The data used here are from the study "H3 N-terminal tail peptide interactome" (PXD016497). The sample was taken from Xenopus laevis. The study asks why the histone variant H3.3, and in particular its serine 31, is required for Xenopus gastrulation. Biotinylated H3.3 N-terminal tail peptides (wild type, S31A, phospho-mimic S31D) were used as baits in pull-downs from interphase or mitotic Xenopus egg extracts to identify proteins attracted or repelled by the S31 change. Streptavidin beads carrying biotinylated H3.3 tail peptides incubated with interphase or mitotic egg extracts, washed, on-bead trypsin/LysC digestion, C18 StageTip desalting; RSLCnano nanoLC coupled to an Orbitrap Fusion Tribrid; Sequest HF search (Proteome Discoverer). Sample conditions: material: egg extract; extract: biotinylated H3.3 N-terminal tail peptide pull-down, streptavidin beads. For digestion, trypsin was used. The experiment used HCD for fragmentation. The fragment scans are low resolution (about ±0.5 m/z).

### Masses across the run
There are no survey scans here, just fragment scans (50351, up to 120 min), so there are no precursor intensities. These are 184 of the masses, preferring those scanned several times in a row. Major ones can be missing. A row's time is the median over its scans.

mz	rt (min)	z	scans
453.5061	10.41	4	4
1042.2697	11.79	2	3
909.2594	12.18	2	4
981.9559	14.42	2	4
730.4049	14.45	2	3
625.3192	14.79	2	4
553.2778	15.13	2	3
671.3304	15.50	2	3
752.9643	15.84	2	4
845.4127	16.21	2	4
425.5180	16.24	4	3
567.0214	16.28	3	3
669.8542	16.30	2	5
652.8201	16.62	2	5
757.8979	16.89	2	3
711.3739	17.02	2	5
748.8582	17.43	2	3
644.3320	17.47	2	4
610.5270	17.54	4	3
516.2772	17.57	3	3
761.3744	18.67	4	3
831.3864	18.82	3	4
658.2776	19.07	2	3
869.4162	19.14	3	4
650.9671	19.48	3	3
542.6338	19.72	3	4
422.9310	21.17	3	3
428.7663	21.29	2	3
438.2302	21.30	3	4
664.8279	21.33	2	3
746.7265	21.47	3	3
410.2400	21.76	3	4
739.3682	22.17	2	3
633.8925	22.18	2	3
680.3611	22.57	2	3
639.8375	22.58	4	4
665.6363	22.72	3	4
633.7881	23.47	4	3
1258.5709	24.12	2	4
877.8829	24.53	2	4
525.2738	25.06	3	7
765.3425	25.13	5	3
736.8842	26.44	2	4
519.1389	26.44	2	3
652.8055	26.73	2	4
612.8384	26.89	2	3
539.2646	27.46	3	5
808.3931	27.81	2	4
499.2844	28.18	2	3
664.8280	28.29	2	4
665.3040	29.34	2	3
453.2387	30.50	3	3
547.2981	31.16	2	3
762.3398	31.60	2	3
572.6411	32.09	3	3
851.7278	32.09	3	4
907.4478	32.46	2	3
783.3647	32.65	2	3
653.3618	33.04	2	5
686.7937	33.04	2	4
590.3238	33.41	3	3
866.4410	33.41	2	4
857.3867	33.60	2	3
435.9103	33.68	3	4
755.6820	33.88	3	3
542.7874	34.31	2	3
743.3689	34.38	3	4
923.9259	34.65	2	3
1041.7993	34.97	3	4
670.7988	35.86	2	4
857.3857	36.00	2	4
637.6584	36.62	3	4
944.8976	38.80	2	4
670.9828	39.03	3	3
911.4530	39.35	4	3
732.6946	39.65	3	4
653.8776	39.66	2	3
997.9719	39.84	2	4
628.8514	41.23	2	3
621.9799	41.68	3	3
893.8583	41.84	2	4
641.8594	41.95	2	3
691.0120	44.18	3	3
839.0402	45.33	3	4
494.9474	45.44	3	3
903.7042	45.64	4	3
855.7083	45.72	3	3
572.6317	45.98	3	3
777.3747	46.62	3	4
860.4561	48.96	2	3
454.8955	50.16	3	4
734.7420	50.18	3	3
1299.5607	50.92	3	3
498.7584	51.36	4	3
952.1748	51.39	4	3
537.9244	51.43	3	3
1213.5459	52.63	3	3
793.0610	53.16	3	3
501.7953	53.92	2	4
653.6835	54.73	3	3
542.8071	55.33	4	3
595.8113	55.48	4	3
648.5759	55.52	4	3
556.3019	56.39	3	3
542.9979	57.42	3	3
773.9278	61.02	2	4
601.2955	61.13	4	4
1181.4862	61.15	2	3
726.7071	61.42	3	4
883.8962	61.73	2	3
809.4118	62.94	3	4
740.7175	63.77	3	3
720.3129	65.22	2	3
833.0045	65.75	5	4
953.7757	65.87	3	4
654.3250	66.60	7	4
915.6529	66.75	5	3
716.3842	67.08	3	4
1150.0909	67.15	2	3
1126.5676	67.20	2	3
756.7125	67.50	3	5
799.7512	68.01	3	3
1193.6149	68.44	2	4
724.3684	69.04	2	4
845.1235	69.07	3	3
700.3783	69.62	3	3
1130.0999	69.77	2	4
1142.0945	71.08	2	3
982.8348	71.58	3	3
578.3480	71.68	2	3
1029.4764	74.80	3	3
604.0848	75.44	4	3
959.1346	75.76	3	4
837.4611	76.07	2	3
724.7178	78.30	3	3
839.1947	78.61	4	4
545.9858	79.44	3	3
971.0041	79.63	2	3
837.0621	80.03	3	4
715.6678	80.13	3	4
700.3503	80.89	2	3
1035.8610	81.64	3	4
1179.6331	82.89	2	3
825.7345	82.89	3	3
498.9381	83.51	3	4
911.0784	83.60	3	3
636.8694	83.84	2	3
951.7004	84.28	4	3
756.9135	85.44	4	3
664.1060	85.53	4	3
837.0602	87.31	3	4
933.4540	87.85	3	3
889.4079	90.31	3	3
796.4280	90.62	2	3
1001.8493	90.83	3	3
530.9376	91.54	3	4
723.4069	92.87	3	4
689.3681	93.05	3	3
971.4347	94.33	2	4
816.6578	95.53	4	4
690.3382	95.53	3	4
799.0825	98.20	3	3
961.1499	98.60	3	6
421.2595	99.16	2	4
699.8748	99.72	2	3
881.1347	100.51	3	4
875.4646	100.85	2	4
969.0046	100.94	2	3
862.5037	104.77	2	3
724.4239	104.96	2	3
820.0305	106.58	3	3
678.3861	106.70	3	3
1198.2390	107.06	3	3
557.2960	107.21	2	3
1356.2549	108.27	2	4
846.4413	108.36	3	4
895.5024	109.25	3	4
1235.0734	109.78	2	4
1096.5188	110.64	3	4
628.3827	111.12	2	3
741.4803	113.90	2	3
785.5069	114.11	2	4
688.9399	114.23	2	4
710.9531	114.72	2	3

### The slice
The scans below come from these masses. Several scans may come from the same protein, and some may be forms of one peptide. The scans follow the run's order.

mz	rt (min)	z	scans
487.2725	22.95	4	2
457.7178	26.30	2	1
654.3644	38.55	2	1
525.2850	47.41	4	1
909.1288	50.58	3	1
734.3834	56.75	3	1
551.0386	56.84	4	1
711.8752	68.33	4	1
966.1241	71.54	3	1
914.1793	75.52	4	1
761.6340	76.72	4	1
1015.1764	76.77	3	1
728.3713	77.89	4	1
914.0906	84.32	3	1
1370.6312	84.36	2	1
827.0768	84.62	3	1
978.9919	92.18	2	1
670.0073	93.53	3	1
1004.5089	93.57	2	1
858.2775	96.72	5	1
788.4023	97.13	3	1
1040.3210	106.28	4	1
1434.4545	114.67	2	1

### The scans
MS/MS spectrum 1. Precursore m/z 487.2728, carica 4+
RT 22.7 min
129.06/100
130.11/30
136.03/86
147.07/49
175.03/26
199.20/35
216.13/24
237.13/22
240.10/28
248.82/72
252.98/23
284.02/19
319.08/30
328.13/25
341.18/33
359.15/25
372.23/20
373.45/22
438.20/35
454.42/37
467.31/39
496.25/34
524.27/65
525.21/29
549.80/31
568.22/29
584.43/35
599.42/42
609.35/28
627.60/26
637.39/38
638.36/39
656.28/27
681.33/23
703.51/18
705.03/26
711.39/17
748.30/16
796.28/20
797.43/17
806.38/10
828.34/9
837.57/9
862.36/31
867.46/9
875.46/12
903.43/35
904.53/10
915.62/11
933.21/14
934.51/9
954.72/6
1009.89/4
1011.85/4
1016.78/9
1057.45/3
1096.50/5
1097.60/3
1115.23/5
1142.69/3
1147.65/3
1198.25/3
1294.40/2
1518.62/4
Peak identities: none made
Suggested sequence: unassigned

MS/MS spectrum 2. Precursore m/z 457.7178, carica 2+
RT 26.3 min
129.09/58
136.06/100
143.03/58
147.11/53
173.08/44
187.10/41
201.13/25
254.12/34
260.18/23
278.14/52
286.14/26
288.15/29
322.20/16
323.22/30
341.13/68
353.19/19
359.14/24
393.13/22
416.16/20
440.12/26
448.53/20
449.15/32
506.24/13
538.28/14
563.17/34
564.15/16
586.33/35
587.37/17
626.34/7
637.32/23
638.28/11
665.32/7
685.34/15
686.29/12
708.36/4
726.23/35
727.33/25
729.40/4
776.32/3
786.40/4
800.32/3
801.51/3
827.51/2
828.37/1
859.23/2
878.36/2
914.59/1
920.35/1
Peak identities: y1 (147.11); y2 (278.14); y3 (393.13); y4 (506.24); y4 2+ (254.12); y5 (563.17); y6 (726.23); y7 (827.51); b6 (637.32); y1-H2O (129.09); y2-H2O (260.18); y6-H2O (708.36); parent-H2O 2+ (449.15); imm. Y (136.06); y5 isotope (564.15); b6 isotope (638.28); y7 isotope (828.37)
Suggested sequence: STYGLDMK
Confidence: confident
Close rivals: none
Source protein: T-complex protein 1 subunit beta (cct2.S, Q8AVB7)

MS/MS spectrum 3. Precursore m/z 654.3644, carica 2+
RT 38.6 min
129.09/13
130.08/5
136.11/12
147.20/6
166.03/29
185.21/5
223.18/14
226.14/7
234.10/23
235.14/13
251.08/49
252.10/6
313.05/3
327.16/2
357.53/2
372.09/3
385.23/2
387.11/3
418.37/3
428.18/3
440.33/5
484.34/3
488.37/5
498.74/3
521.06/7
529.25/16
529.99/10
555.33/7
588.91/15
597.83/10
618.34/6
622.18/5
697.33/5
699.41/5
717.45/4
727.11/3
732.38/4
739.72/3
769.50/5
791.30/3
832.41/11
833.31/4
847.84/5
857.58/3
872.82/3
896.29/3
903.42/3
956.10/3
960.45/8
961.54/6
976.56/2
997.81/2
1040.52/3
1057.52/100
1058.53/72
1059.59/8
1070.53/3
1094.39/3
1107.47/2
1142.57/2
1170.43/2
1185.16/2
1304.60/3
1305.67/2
Peak identities: y5 (618.34); y7 (832.41); y8 (960.45); y9 (1057.52); y9 2+ (529.25); y10 2+ (597.83); b2 (251.08); y9-NH3 (1040.52); y10-H2O 2+ (588.91); b2-NH3 (234.10); a2 (223.18); y7 isotope (833.31); y8 isotope (961.54); y9 isotope (1058.53)
Suggested sequence: IHPQTIISGWR
Confidence: fairly confident
Close rivals: none
Source protein: T-complex protein 1 subunit beta (cct2.S, Q8AVB7)

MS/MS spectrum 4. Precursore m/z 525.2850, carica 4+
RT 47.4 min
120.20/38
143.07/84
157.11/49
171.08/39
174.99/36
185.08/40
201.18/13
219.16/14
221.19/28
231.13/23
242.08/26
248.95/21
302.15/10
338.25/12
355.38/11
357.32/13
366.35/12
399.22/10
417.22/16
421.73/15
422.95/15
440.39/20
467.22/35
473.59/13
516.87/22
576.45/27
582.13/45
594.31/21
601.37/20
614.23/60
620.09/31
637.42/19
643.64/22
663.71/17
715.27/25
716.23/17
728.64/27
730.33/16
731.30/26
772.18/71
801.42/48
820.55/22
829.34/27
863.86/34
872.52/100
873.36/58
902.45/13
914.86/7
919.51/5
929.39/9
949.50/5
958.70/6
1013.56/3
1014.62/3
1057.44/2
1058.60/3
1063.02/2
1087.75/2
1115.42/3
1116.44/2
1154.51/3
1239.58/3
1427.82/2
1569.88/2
Peak identities: y1 (174.99); y5 (594.31); y6 (731.30); y10 2+ (614.23); y11 2+ (663.71); y12 2+ (728.64); y14 2+ (829.34); y15 2+ (872.52); y15 3+ (582.13); y16 2+ (929.39); y16 3+ (620.09); y17 3+ (643.64); b2 (171.08); b3 (242.08); y1-H2O (157.11); a2 (143.07); y6 2+ or y9-H2O 3+ (366.35); y13 2+ or b8 (772.18); b15-H2O 2+ or b15-NH3 2+ (801.42); imm. F (120.20)
Suggested sequence: GLALSNSEVIRQVHNSFAR
Confidence: confident
Close rivals: none
Source protein: Ubiquitin carboxyl-terminal hydrolase (uchl5.L, Q0D260)

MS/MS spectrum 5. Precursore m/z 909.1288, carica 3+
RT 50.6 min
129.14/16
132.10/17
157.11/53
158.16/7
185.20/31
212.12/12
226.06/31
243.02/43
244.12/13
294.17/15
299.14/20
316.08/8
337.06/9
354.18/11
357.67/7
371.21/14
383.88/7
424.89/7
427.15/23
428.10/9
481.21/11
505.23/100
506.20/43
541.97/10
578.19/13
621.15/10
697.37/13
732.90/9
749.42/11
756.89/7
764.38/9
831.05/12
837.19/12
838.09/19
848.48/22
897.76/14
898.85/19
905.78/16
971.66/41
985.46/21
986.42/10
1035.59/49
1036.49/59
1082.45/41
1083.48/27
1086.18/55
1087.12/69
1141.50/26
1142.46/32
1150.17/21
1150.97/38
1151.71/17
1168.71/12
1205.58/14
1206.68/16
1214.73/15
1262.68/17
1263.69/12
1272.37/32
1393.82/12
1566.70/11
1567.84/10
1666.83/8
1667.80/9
Peak identities: y2 (294.17); y4 (505.23); y9 (985.46); y10 (1082.45); y10 2+ (541.97); y14 (1566.70); y15 2+ (848.48); y16 2+ (897.76); y17 2+ (971.66); y19 2+ (1035.59); y20 2+ (1086.18); y21 2+ (1150.17); b2 (185.20); b3 (299.14); b4 (427.15); b7 2+ (357.67); y1-H2O (129.14); b11-NH3 (1142.46); b14-H2O 2+ (749.42); a2 (157.11); y22-NH3 2+ or y22-H2O 2+ (1205.58); b4 isotope (428.10); y4 isotope (506.20); y9 isotope (986.42); y10 isotope (1083.48); y14 isotope (1567.84)
Suggested sequence: AINQQTGAFVEISRQPPPNGDPNFK
Confidence: confident
Close rivals: none
Source protein: KH-type splicing regulatory protein S homeolog isoform X1 (khsrp.S, A0A8J0U2Y3)

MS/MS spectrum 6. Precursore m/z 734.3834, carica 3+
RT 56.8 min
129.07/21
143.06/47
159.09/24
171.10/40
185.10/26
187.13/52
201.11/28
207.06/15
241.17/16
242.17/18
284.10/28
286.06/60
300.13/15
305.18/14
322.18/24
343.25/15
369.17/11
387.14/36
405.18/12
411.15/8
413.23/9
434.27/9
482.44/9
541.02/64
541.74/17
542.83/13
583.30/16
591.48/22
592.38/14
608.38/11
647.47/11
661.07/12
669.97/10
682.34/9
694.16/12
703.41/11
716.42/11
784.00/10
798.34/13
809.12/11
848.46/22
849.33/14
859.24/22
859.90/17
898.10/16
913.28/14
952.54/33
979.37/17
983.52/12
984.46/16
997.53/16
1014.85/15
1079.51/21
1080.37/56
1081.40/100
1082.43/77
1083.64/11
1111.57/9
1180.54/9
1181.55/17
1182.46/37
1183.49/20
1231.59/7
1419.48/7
Peak identities: y4 (482.44); y5 (583.30); y6 (682.34); y12 2+ (694.16); y14 2+ (809.12); y15 2+ (859.24); y16 2+ (952.54); b2 (185.10); imm. W (159.09)
Suggested sequence: IAIWTTEFENKDAVTHIGR
Confidence: fairly confident
Close rivals: none
Source protein: Eukaryotic translation initiation factor 4E (eif4e, P48597)

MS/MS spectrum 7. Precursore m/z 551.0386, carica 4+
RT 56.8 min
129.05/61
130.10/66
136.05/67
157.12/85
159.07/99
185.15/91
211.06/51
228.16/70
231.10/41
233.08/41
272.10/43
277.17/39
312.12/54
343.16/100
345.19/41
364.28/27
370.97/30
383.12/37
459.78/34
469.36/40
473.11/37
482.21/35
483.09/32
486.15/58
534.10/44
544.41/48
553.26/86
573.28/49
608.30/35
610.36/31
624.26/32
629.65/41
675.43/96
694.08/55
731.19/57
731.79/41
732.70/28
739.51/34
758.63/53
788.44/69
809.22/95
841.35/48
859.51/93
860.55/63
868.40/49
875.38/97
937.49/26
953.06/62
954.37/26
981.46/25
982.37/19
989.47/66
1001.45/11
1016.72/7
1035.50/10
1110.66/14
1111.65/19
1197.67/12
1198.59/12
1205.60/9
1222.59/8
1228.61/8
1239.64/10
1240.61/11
Same neutral mass as scan 6, in a different charge state and at about the same time. Shared peaks include that scan's b2, y4, y12 2+, y14 2+ and y15 2+.
Peak identities: y3 (345.19); y4 (482.21); y8 (868.40); y10 (1110.66); y10 3+ (370.97); y11 (1239.64); y12 2+ (694.08); y13 2+ (758.63); y14 2+ (809.22); y15 2+ (859.51); b2 (185.15); b10 (1205.60); y11-NH3 (1222.59); y18-H2O 2+ (1035.50); a2 or y1-H2O (157.12); imm. W (159.07)
Suggested sequence: IAIWTTEFENKDAVTHIGR
Confidence: confident
Close rivals: none
Source protein: Eukaryotic translation initiation factor 4E (eif4e, P48597)

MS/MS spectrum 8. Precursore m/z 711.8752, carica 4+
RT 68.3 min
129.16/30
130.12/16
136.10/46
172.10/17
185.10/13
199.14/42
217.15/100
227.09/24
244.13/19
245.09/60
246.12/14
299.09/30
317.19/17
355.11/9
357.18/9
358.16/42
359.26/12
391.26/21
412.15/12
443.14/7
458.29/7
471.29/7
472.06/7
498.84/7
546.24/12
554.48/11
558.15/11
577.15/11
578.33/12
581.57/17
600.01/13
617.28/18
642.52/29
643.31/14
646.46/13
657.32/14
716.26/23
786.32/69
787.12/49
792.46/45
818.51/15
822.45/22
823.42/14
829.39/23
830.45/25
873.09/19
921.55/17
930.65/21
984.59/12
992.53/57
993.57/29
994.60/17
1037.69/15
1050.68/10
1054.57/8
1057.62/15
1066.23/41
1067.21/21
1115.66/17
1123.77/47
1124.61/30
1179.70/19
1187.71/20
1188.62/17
Peak identities: y3 (391.26); y5 (577.15); y10 2+ (578.33); y11 2+ (642.52); y14 2+ (822.45); y15 2+ (873.09); y18 2+ (1037.69); y19 2+ (1066.23); y20 2+ (1123.77); y21 2+ (1187.71); y21 3+ (792.46); b2 (245.09); b3 (358.16); b4 (471.29); y1-H2O (129.16); b2-H2O (227.09); a2 (217.15); a4 (443.14); b3 isotope (359.26)
Suggested sequence: MILIQDGSQNTNMDKPLRIVGEPFK
Confidence: confident
Close rivals: none
Source protein: KH-type splicing regulatory protein S homeolog isoform X1 (khsrp.S, A0A8J0U2Y3)

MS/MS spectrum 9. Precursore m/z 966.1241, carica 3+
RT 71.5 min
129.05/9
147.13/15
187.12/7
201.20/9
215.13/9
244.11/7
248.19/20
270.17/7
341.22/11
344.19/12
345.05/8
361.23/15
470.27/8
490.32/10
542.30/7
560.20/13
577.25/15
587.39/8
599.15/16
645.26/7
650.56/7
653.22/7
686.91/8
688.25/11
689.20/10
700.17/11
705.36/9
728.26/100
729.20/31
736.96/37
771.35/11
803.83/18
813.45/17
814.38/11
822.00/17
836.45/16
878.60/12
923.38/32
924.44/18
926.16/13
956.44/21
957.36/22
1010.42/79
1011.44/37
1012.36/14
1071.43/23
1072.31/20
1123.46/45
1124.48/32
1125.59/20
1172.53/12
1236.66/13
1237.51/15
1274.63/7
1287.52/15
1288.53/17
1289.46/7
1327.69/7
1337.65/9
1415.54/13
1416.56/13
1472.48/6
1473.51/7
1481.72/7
Peak identities: y1 (147.13); y2 (248.19); y3 (361.23); y4 (490.32); y5 (577.25); y6 (705.36); y7 (836.45); y8 (923.38); y9 (1010.42); y10 (1123.46); y11 (1236.66); y12 (1337.65); y14 (1481.72); b2 (270.17); b3 (341.22); b4 (470.27); b5 (599.15); b6 (728.26); b8 (956.44); b9 (1071.43); b10 (1172.53); b11 (1287.52); b12 (1415.54); b13 (1472.48); b13 2+ (736.96); y3-NH3 (344.19); y5-NH3 (560.20); y6-NH3 (688.25); b14-H2O 2+ (771.35); b15-H2O 2+ (822.00); a1 or y1-H2O (129.05); b6 isotope (729.20); y8 isotope (924.44); y9 isotope (1011.44); y10 isotope (1124.48); b12 isotope (1416.56); b13 isotope (1473.51)
Suggested sequence: RIAEEEPMDTDQGSTLLSSMQSEITK
Confidence: confident
Close rivals: none
Source protein: a variant or close relative of Ubiquitin carboxyl-terminal hydrolase (uchl5.L, Q0D260)

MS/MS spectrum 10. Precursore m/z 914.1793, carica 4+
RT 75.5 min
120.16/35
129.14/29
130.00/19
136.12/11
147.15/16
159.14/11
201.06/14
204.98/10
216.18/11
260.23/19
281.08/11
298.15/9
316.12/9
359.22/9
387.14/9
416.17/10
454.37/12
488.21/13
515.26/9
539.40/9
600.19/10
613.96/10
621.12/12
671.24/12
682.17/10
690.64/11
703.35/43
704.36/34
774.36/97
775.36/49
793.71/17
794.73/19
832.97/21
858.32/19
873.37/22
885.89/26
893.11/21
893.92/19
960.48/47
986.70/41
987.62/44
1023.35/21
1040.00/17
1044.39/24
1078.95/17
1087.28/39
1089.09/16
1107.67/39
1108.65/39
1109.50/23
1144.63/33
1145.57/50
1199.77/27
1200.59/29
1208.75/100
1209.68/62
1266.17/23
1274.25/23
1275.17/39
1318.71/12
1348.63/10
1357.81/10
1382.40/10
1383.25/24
Peak identities: y1 (147.15); y2 (260.23); y3 (359.22); y4 (488.21); y6 (703.35); y7 (774.36); y8 (873.37); y9 (960.48); y10 (1107.67); b13 2+ (793.71); b16 2+ (986.70); b17 3+ (682.17); b18 2+ (1087.28); b19 2+ (1144.63); b21 2+ (1208.75); b22 2+ (1274.25); y1-H2O (129.14); y13-H2O (1348.63); a8 or b14 2+ (858.32); imm. F (120.16); imm. W (159.14); y7 isotope (775.36)
Suggested sequence: IADKELTDRNWDQEEEAEDAGMFSVASQEVLK
Confidence: confident
Close rivals: none
Source protein: Nuclear pore complex protein Nup50 (nup50.S, Q6DCU3)

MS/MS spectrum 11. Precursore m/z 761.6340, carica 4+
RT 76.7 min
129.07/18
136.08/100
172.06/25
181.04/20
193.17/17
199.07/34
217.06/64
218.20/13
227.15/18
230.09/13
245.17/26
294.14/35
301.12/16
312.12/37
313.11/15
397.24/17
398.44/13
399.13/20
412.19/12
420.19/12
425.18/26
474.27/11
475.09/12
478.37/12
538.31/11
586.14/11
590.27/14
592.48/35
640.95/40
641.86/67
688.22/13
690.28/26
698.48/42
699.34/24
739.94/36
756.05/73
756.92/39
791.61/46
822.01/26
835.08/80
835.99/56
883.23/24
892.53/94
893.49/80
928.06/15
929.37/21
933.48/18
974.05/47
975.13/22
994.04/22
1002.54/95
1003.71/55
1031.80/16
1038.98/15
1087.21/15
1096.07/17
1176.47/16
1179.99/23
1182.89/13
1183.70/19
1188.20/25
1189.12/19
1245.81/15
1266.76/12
Peak identities: y4 (420.19); y11 (1183.70); y11 2+ (592.48); y12 2+ (641.86); y13 2+ (698.48); y14 2+ (756.05); y15 2+ (791.61); y16 2+ (835.08); y17 2+ (892.53); y18 2+ (974.05); y19 2+ (1002.54); y23 2+ (1188.20); b2 (245.17); b20 2+ (1038.98); y1-H2O (129.07); b2-H2O (227.15); b4-H2O (425.18); b5-H2O (538.31); a2 (217.06); imm. Y (136.08)
Suggested sequence: MLPTIIADNAGYDSADLVSQLRAAHSEGK
Confidence: confident
Close rivals: none
Source protein: T-complex protein 1 subunit beta (cct2.S, Q8AVB7)

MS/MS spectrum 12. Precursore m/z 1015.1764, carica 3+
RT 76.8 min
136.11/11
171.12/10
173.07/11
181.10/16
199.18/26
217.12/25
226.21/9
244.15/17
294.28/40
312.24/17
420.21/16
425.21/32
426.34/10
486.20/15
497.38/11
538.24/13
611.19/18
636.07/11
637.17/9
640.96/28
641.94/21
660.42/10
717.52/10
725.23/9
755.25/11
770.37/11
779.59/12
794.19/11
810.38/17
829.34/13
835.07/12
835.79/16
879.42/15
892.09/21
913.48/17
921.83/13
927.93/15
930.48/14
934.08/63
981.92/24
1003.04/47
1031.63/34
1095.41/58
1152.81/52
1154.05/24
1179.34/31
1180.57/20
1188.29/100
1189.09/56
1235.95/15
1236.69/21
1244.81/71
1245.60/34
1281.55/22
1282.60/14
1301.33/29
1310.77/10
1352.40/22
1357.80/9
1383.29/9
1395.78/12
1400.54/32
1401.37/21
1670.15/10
Same neutral mass as scan 11, in a different charge state and at about the same time. Recurring here: scan 11's y4, y16 2+ and y23 2+.
Peak identities: y4 (420.21); y13 (1395.78); y16 2+ (835.07); y22 2+ (1152.81); y23 2+ (1188.29); y24 2+ (1244.81); y25 2+ (1301.33); y27 2+ (1400.54); y27 3+ (934.08); y6-NH3 (611.19); b4-H2O (425.21); b5-H2O (538.24); a2 (217.12); y21 2+ or b21 2+ (1095.41); imm. Y (136.11); b4-H2O isotope (426.34)
Suggested sequence: MLPTIIADNAGYDSADLVSQLRAAHSEGK
Confidence: fairly confident
Close rivals: none
Source protein: T-complex protein 1 subunit beta (cct2.S, Q8AVB7)

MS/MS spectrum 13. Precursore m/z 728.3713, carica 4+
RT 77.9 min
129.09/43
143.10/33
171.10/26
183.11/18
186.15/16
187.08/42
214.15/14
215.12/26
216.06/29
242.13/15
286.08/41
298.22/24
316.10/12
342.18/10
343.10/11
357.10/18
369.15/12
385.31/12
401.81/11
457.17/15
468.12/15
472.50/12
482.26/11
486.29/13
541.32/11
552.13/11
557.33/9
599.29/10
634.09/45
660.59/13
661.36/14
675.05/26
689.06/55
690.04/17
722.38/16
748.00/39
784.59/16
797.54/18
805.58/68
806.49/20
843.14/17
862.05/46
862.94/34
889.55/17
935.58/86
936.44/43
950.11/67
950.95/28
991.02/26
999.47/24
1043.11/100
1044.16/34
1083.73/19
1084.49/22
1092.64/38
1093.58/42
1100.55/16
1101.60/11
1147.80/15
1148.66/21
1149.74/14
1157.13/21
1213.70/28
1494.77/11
Peak identities: y8 (1100.55); y9 (1213.70); y12 (1494.77); y12 2+ (748.00); y13 2+ (805.58); y14 2+ (862.05); y15 2+ (935.58); y16 2+ (999.47); y17 2+ (1043.11); y18 2+ (1092.64); b2 (171.10); b3 (286.08); b4 (385.31); b5 (486.29); b6 (599.29); y1-H2O (129.09); b5-H2O (468.12); a2 (143.10); a4 (357.10); y21 3+ or y6 (843.14); y8 isotope (1101.60)
Suggested sequence: VADVTLQVSQFIDSGHLQEYDRVYK
Confidence: confident
Close rivals: none
Source protein: Proteasome inhibitor PI31 subunit (psmf1.L, Q5XGW2)

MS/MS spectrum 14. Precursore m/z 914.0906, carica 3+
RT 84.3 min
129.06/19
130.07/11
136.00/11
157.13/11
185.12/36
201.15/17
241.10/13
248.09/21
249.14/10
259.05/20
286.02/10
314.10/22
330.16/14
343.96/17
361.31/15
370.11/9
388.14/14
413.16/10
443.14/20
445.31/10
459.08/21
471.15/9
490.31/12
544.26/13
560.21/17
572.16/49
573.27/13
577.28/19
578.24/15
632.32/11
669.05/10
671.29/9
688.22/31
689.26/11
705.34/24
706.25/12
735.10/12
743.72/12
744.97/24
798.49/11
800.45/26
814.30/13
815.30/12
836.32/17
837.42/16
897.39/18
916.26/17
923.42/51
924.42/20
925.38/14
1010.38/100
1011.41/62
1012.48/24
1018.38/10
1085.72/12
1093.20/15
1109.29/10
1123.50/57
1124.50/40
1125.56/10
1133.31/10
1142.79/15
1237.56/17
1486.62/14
Against scan 9, this peptide measures about 156.10 Da lighter. The peaks in common include that scan's y3, y4, y5, y6, y7, y8, y9 and y10. Moved by the same mass: scan 9's b3 to 185.12 (b2 here), b4 to 314.10 (b3 here), b5 to 443.14 (b4 here), b6 to 572.16 (b5 here).
Peak identities: y2 (248.09); y3 (361.31); y4 (490.31); y5 (577.28); y6 (705.34); y7 (836.32); y8 (923.42); y9 (1010.38); y10 (1123.50); b2 (185.12); b3 (314.10); b4 (443.14); b5 (572.16); b19 2+ (1018.38); y1-H2O (129.06); y5-NH3 (560.21); y6-NH3 (688.22); b8-H2O (897.39); b14-H2O 2+ (743.72); a2 (157.13); a3 (286.02); b15-H2O 2+ or b7 (800.45); b5 isotope (573.27); y6-NH3 isotope (689.26); y6 isotope (706.25); y8 isotope (924.42); y9 isotope (1011.41); y10 isotope (1124.50)
Suggested sequence: IAEEEPMDTDQGSTLLSSMQSEITK
Confidence: confident
Close rivals: none
Source protein: a variant or close relative of Ubiquitin carboxyl-terminal hydrolase (uchl5.L, Q0D260)

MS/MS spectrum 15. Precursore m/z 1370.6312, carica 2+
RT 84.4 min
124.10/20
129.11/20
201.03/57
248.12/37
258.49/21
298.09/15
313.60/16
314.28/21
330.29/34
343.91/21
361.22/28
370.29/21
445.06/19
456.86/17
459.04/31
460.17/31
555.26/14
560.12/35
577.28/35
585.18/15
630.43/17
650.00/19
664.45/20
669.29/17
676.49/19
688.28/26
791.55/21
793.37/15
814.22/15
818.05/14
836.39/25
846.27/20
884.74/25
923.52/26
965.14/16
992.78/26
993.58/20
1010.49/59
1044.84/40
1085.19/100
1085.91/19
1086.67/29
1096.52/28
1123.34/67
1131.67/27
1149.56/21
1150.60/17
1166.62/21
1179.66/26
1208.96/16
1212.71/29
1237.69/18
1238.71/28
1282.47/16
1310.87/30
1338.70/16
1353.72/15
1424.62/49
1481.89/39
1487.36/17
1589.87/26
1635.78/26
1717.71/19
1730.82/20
The same neutral mass as scan 14, in a different charge state and at about the same time. Shared peaks include scan 14's b3, y2, y3, y5, y7, y8, y9 and y10.
Peak identities: y2 (248.12); y3 (361.22); y5 (577.28); y7 (836.39); y8 (923.52); y9 (1010.49); y10 (1123.34); y13 (1424.62); y14 (1481.89); y20 2+ (1085.19); y21 2+ (1149.56); b3 (314.28); b6 (669.29); b10 (1131.67); b16 (1730.82); y1-H2O (129.11); y6-NH3 (688.28)
Suggested sequence: IAEEEPMDTDQGSTLLSSMQSEITK
Confidence: confident
Close rivals: none
Source protein: a variant or close relative of Ubiquitin carboxyl-terminal hydrolase (uchl5.L, Q0D260)

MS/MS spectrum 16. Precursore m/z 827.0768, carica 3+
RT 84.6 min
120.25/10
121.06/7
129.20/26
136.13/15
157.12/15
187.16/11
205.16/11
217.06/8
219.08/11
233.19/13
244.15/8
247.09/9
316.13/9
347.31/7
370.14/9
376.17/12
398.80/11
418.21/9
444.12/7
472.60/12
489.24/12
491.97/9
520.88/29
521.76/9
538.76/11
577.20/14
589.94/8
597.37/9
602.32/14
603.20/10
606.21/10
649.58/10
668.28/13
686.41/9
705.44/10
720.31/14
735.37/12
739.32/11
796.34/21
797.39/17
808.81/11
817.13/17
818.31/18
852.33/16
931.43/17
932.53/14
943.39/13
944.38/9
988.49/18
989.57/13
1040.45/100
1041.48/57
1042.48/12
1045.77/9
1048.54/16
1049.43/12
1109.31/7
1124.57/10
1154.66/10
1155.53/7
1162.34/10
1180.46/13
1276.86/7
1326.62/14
Peak identities: y3 (376.17); y4 (489.24); y5 (602.32); y6 (739.32); y6 2+ (370.14); y7 (796.34); y7 2+ (398.80); y8 (943.39); y9 (1040.45); y9 2+ (520.88); y10 2+ (577.20); b2 (233.19); b6 (705.44); b9 (1048.54); b11 (1326.62); b12 2+ (720.31); b19 2+ (1109.31); y1-H2O (157.12); y2-H2O (244.15); b3-H2O (316.13); b4-H2O (444.12); a2 (205.16); y8 isotope (944.38); y9 isotope (1041.48); b9 isotope (1049.43)
Suggested sequence: TMTQKDVEDMFLPFGHIINSR
Confidence: confident
Close rivals: none
Source protein: ELAV-like protein 1-B (elavl1-b, Q5U259) (or a close relative)

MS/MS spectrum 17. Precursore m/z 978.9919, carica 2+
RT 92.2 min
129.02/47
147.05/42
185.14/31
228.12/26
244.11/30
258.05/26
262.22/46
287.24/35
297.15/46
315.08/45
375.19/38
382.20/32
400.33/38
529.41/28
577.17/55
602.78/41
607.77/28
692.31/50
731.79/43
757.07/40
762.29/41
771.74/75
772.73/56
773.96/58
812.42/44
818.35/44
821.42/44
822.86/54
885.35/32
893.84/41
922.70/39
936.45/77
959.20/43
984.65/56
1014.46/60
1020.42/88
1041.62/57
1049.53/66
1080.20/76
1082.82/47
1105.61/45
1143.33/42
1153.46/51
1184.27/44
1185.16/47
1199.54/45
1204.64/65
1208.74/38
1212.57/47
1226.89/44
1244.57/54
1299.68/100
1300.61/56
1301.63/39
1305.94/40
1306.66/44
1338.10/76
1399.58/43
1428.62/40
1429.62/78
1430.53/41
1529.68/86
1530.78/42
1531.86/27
Peak identities: y1 (147.05); y2 (262.22); y3 (375.19); y6 (692.31); y7 (821.42); y8 (936.45); y9 (1049.53); y10 (1212.57); y11 (1299.68); y12 (1428.62); y13 (1529.68); y16 2+ (893.84); y17 2+ (922.70); b3 (228.12); b4 (315.08); b6 (529.41); b4-H2O (297.15); y11 isotope (1300.61); y13 isotope (1530.78)
Suggested sequence: LGGSLTESYLDEGFLLDK
Confidence: confident
Close rivals: none
Source protein: a variant or close relative of T-complex protein 1 subunit beta (cct2.S, Q8AVB7)

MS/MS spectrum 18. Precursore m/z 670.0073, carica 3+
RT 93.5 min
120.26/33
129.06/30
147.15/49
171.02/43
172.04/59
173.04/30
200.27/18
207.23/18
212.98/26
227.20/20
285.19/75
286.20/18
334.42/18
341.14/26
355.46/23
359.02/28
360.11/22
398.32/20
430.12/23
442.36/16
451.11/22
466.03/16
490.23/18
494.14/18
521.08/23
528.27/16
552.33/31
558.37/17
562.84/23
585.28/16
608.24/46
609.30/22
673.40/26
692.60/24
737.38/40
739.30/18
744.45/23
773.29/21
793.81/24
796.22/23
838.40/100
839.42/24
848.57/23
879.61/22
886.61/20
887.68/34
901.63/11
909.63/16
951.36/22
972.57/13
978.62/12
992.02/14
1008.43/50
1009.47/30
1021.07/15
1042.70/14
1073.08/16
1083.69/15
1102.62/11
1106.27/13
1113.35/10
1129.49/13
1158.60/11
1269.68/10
Peak identities: y1 (147.15); y4 (521.08); y5 (608.24); y6 (737.38); y7 (838.40); y8 (951.36); y9 (1008.43); b2 (172.04); b3 (285.19); b4 (398.32); b15 2+ (744.45); y1-H2O (129.06); b6-H2O or y10-H2O 2+ (552.33); imm. F (120.26); y5 isotope (609.30); y7 isotope (839.42); y9 isotope (1009.47)
Suggested sequence: NGIIGDMGELGITESFQVK
Confidence: confident
Close rivals: none
Source protein: a variant or close relative of T-complex protein 1 subunit beta (cct2.S, Q8AVB7)

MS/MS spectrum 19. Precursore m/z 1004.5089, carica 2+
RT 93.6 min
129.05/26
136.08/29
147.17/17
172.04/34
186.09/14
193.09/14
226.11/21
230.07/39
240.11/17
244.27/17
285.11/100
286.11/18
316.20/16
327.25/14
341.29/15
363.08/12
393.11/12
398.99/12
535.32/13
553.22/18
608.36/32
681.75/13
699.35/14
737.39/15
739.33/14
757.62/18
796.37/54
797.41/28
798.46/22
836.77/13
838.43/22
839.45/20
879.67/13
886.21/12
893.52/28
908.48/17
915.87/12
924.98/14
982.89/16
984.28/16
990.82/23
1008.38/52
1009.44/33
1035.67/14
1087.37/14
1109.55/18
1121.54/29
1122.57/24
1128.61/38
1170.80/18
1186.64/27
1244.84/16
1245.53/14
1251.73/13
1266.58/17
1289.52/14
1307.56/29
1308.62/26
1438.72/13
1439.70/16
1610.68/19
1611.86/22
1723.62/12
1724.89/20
Same neutral mass as scan 18, in a different charge state and at about the same time. Recurring here: scan 18's b2, b3, y1, y5, y6, y7 and y9.
Peak identities: y1 (147.17); y5 (608.36); y6 (737.39); y7 (838.43); y9 (1008.38); y10 (1121.54); y12 (1307.56); y13 (1438.72); y15 (1610.68); b2 (172.04); b3 (285.11); y1-H2O (129.05); b6-NH3 (553.22); y9 isotope (1009.44); y10 isotope (1122.57); y12 isotope (1308.62); y15 isotope (1611.86)
Suggested sequence: NGIIGDMGELGITESFQVK
Confidence: confident
Close rivals: none
Source protein: a variant or close relative of T-complex protein 1 subunit beta (cct2.S, Q8AVB7)

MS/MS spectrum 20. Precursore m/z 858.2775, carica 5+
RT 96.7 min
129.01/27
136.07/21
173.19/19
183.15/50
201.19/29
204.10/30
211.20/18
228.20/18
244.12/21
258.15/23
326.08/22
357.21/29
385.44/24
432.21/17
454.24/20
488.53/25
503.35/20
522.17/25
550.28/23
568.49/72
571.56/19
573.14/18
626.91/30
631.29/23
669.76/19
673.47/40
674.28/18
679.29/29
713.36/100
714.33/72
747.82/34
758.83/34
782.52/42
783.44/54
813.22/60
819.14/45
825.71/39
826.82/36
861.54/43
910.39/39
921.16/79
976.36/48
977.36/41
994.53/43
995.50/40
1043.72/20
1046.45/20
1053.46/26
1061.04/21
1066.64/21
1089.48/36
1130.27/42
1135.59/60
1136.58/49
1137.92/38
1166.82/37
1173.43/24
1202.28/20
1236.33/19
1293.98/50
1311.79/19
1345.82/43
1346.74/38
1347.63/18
Peak identities: y7 (782.52); y8 (910.39); y11 (1135.59); y11 2+ (568.49); y13 (1345.82); y13 2+ (673.47); b5 (550.28); b6 (679.29); b8 2+ (454.24); b9 (994.53); b20 2+ (1066.64); y1-H2O (129.01); y2-NH3 (258.15); y11 isotope (1136.58); y13 isotope (1346.74)
Suggested sequence: NAQHVEVESIPLPDLPHAPSNILIQDIPLPGAQPPSILKK selected as M+1
Confidence: fairly confident
Close rivals: none
Source protein: MGC81512 protein (wbp11.S, Q6NTV3)

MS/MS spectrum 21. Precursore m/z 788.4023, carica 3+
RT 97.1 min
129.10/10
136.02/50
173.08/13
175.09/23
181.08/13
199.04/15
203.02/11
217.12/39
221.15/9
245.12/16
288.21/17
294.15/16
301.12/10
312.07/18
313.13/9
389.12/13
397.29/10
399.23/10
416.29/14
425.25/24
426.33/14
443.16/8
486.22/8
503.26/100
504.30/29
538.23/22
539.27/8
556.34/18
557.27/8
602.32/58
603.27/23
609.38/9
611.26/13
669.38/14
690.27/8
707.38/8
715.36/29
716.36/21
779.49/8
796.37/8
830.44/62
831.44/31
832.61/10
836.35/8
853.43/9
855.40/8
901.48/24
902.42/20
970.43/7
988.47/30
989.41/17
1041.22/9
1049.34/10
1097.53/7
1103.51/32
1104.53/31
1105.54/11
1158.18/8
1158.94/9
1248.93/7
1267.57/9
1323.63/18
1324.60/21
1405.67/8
Peak identities: y1 (175.09); y2 (288.21); y3 (416.29); y4 (503.26); y5 (602.32); y6 (715.36); y7 (830.44); y8 (901.48); y9 (988.47); y10 (1103.51); y12 (1323.63); b2 (245.12); b4 (443.16); b5 (556.34); b6 (669.38); b8 (855.40); b11 (1097.53); y3-NH3 (399.23); y4-NH3 (486.22); y9-H2O (970.43); b4-H2O (425.25); b5-H2O (538.23); a2 (217.12); imm. Y (136.02); y4 isotope (504.30); b5-H2O isotope (539.27); b5 isotope (557.27); y5 isotope (603.27); y7 isotope (831.44); y9 isotope (989.41)
Suggested sequence: MLPTIIADNAGYDSADLVSQLR
Confidence: confident
Close rivals: none
Source protein: T-complex protein 1 subunit beta (cct2.S, Q8AVB7)

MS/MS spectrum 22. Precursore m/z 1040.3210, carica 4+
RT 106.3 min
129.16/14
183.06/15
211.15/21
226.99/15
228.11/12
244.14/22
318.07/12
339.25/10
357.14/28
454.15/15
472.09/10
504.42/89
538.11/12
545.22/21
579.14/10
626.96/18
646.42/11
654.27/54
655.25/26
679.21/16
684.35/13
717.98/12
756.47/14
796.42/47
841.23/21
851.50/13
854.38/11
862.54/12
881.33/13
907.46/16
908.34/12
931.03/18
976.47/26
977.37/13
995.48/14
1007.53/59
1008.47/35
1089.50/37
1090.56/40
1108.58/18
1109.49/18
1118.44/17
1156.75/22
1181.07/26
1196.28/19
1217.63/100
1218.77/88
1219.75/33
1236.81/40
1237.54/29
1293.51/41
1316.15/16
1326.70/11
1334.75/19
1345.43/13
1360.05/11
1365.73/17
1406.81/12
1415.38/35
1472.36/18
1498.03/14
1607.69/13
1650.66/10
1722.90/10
Peak identities: y6 (654.27); y10 (1007.53); y10 2+ (504.42); y12 (1217.63); b6 (679.21); b8 (907.46); b8 2+ (454.15); b24 2+ (1293.51); b24 3+ (862.54); y1-H2O (129.16); b9-H2O (976.47); b10-H2O (1089.50); b16-NH3 (1722.90); b23 2+ or y35 3+ (1236.81); y6 isotope (655.25); y10 isotope (1008.47); y12 isotope (1218.77)
Suggested sequence: NAQHVEVESIPLPDLPHAPSNILIQDIPLPGAQPPSILK
Confidence: tentative
Close rivals: none
Source protein: MGC81512 protein (wbp11.S, Q6NTV3), if the peptide is right

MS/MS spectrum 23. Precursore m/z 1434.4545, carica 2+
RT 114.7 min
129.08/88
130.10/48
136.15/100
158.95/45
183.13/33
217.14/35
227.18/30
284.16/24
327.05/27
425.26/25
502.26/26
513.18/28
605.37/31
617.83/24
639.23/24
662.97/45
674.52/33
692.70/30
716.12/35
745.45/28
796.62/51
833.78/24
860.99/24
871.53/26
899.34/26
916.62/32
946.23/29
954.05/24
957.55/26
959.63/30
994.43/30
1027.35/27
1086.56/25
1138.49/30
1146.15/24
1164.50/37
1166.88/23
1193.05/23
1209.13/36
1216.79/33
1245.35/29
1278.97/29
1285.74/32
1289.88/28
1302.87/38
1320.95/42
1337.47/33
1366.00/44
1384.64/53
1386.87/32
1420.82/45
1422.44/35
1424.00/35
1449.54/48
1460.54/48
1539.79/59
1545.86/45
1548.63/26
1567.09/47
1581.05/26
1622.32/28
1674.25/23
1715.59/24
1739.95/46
Peak identities: none made
Suggested sequence: unidentified

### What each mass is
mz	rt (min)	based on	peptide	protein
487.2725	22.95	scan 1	unknown	-
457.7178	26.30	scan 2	STYGLDMK	cct2.S
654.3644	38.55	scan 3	IHPQTIISGWR	cct2.S
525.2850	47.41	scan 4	GLALSNSEVIRQVHNSFAR	uchl5.L
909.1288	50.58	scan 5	AINQQTGAFVEISRQPPPNGDPNFK	khsrp.S
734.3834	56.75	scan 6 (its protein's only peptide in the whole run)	IAIWTTEFENKDAVTHIGR	eif4e (rests on one peptide)
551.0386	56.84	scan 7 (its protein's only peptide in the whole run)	IAIWTTEFENKDAVTHIGR	eif4e (rests on one peptide)
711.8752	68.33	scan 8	MILIQDGSQNTNMDKPLRIVGEPFK	khsrp.S
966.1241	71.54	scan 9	RIAEEEPMDTDQGSTLLSSMQSEITK	a variant or close relative of uchl5.L
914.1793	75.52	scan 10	IADKELTDRNWDQEEEAEDAGMFSVASQEVLK	nup50.S
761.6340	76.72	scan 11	MLPTIIADNAGYDSADLVSQLRAAHSEGK	cct2.S
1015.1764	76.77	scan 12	MLPTIIADNAGYDSADLVSQLRAAHSEGK	cct2.S
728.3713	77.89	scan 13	VADVTLQVSQFIDSGHLQEYDRVYK	psmf1.L
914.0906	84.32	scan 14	IAEEEPMDTDQGSTLLSSMQSEITK	a variant or close relative of uchl5.L
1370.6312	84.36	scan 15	IAEEEPMDTDQGSTLLSSMQSEITK	a variant or close relative of uchl5.L
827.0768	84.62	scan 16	TMTQKDVEDMFLPFGHIINSR	elavl1-b (or a close relative)
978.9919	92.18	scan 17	LGGSLTESYLDEGFLLDK	a variant or close relative of cct2.S
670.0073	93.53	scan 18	NGIIGDMGELGITESFQVK	a variant or close relative of cct2.S
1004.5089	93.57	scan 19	NGIIGDMGELGITESFQVK	a variant or close relative of cct2.S
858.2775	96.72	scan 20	NAQHVEVESIPLPDLPHAPSNILIQDIPLPGAQPPSILKK selected as M+1	wbp11.S
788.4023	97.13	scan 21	MLPTIIADNAGYDSADLVSQLR	cct2.S
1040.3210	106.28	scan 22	NAQHVEVESIPLPDLPHAPSNILIQDIPLPGAQPPSILK (uncertain)	wbp11.S, if the peptide is right
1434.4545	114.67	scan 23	unknown	-

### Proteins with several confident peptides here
- Scans 2, 3, 11, 12, 17, 18, 19 and 21: 6 peptides of T-complex protein 1 subunit beta (cct2.S, Q8AVB7) or of its close relatives.
- Scans 4, 9, 14 and 15: 3 peptides of Ubiquitin carboxyl-terminal hydrolase (uchl5.L, Q0D260) or of its close relatives.
- Scans 5 and 8: 2 peptides of KH-type splicing regulatory protein S homeolog isoform X1 (khsrp.S, A0A8J0U2Y3). These scans cover residues 215-239 and 402-426 of its 673 residues.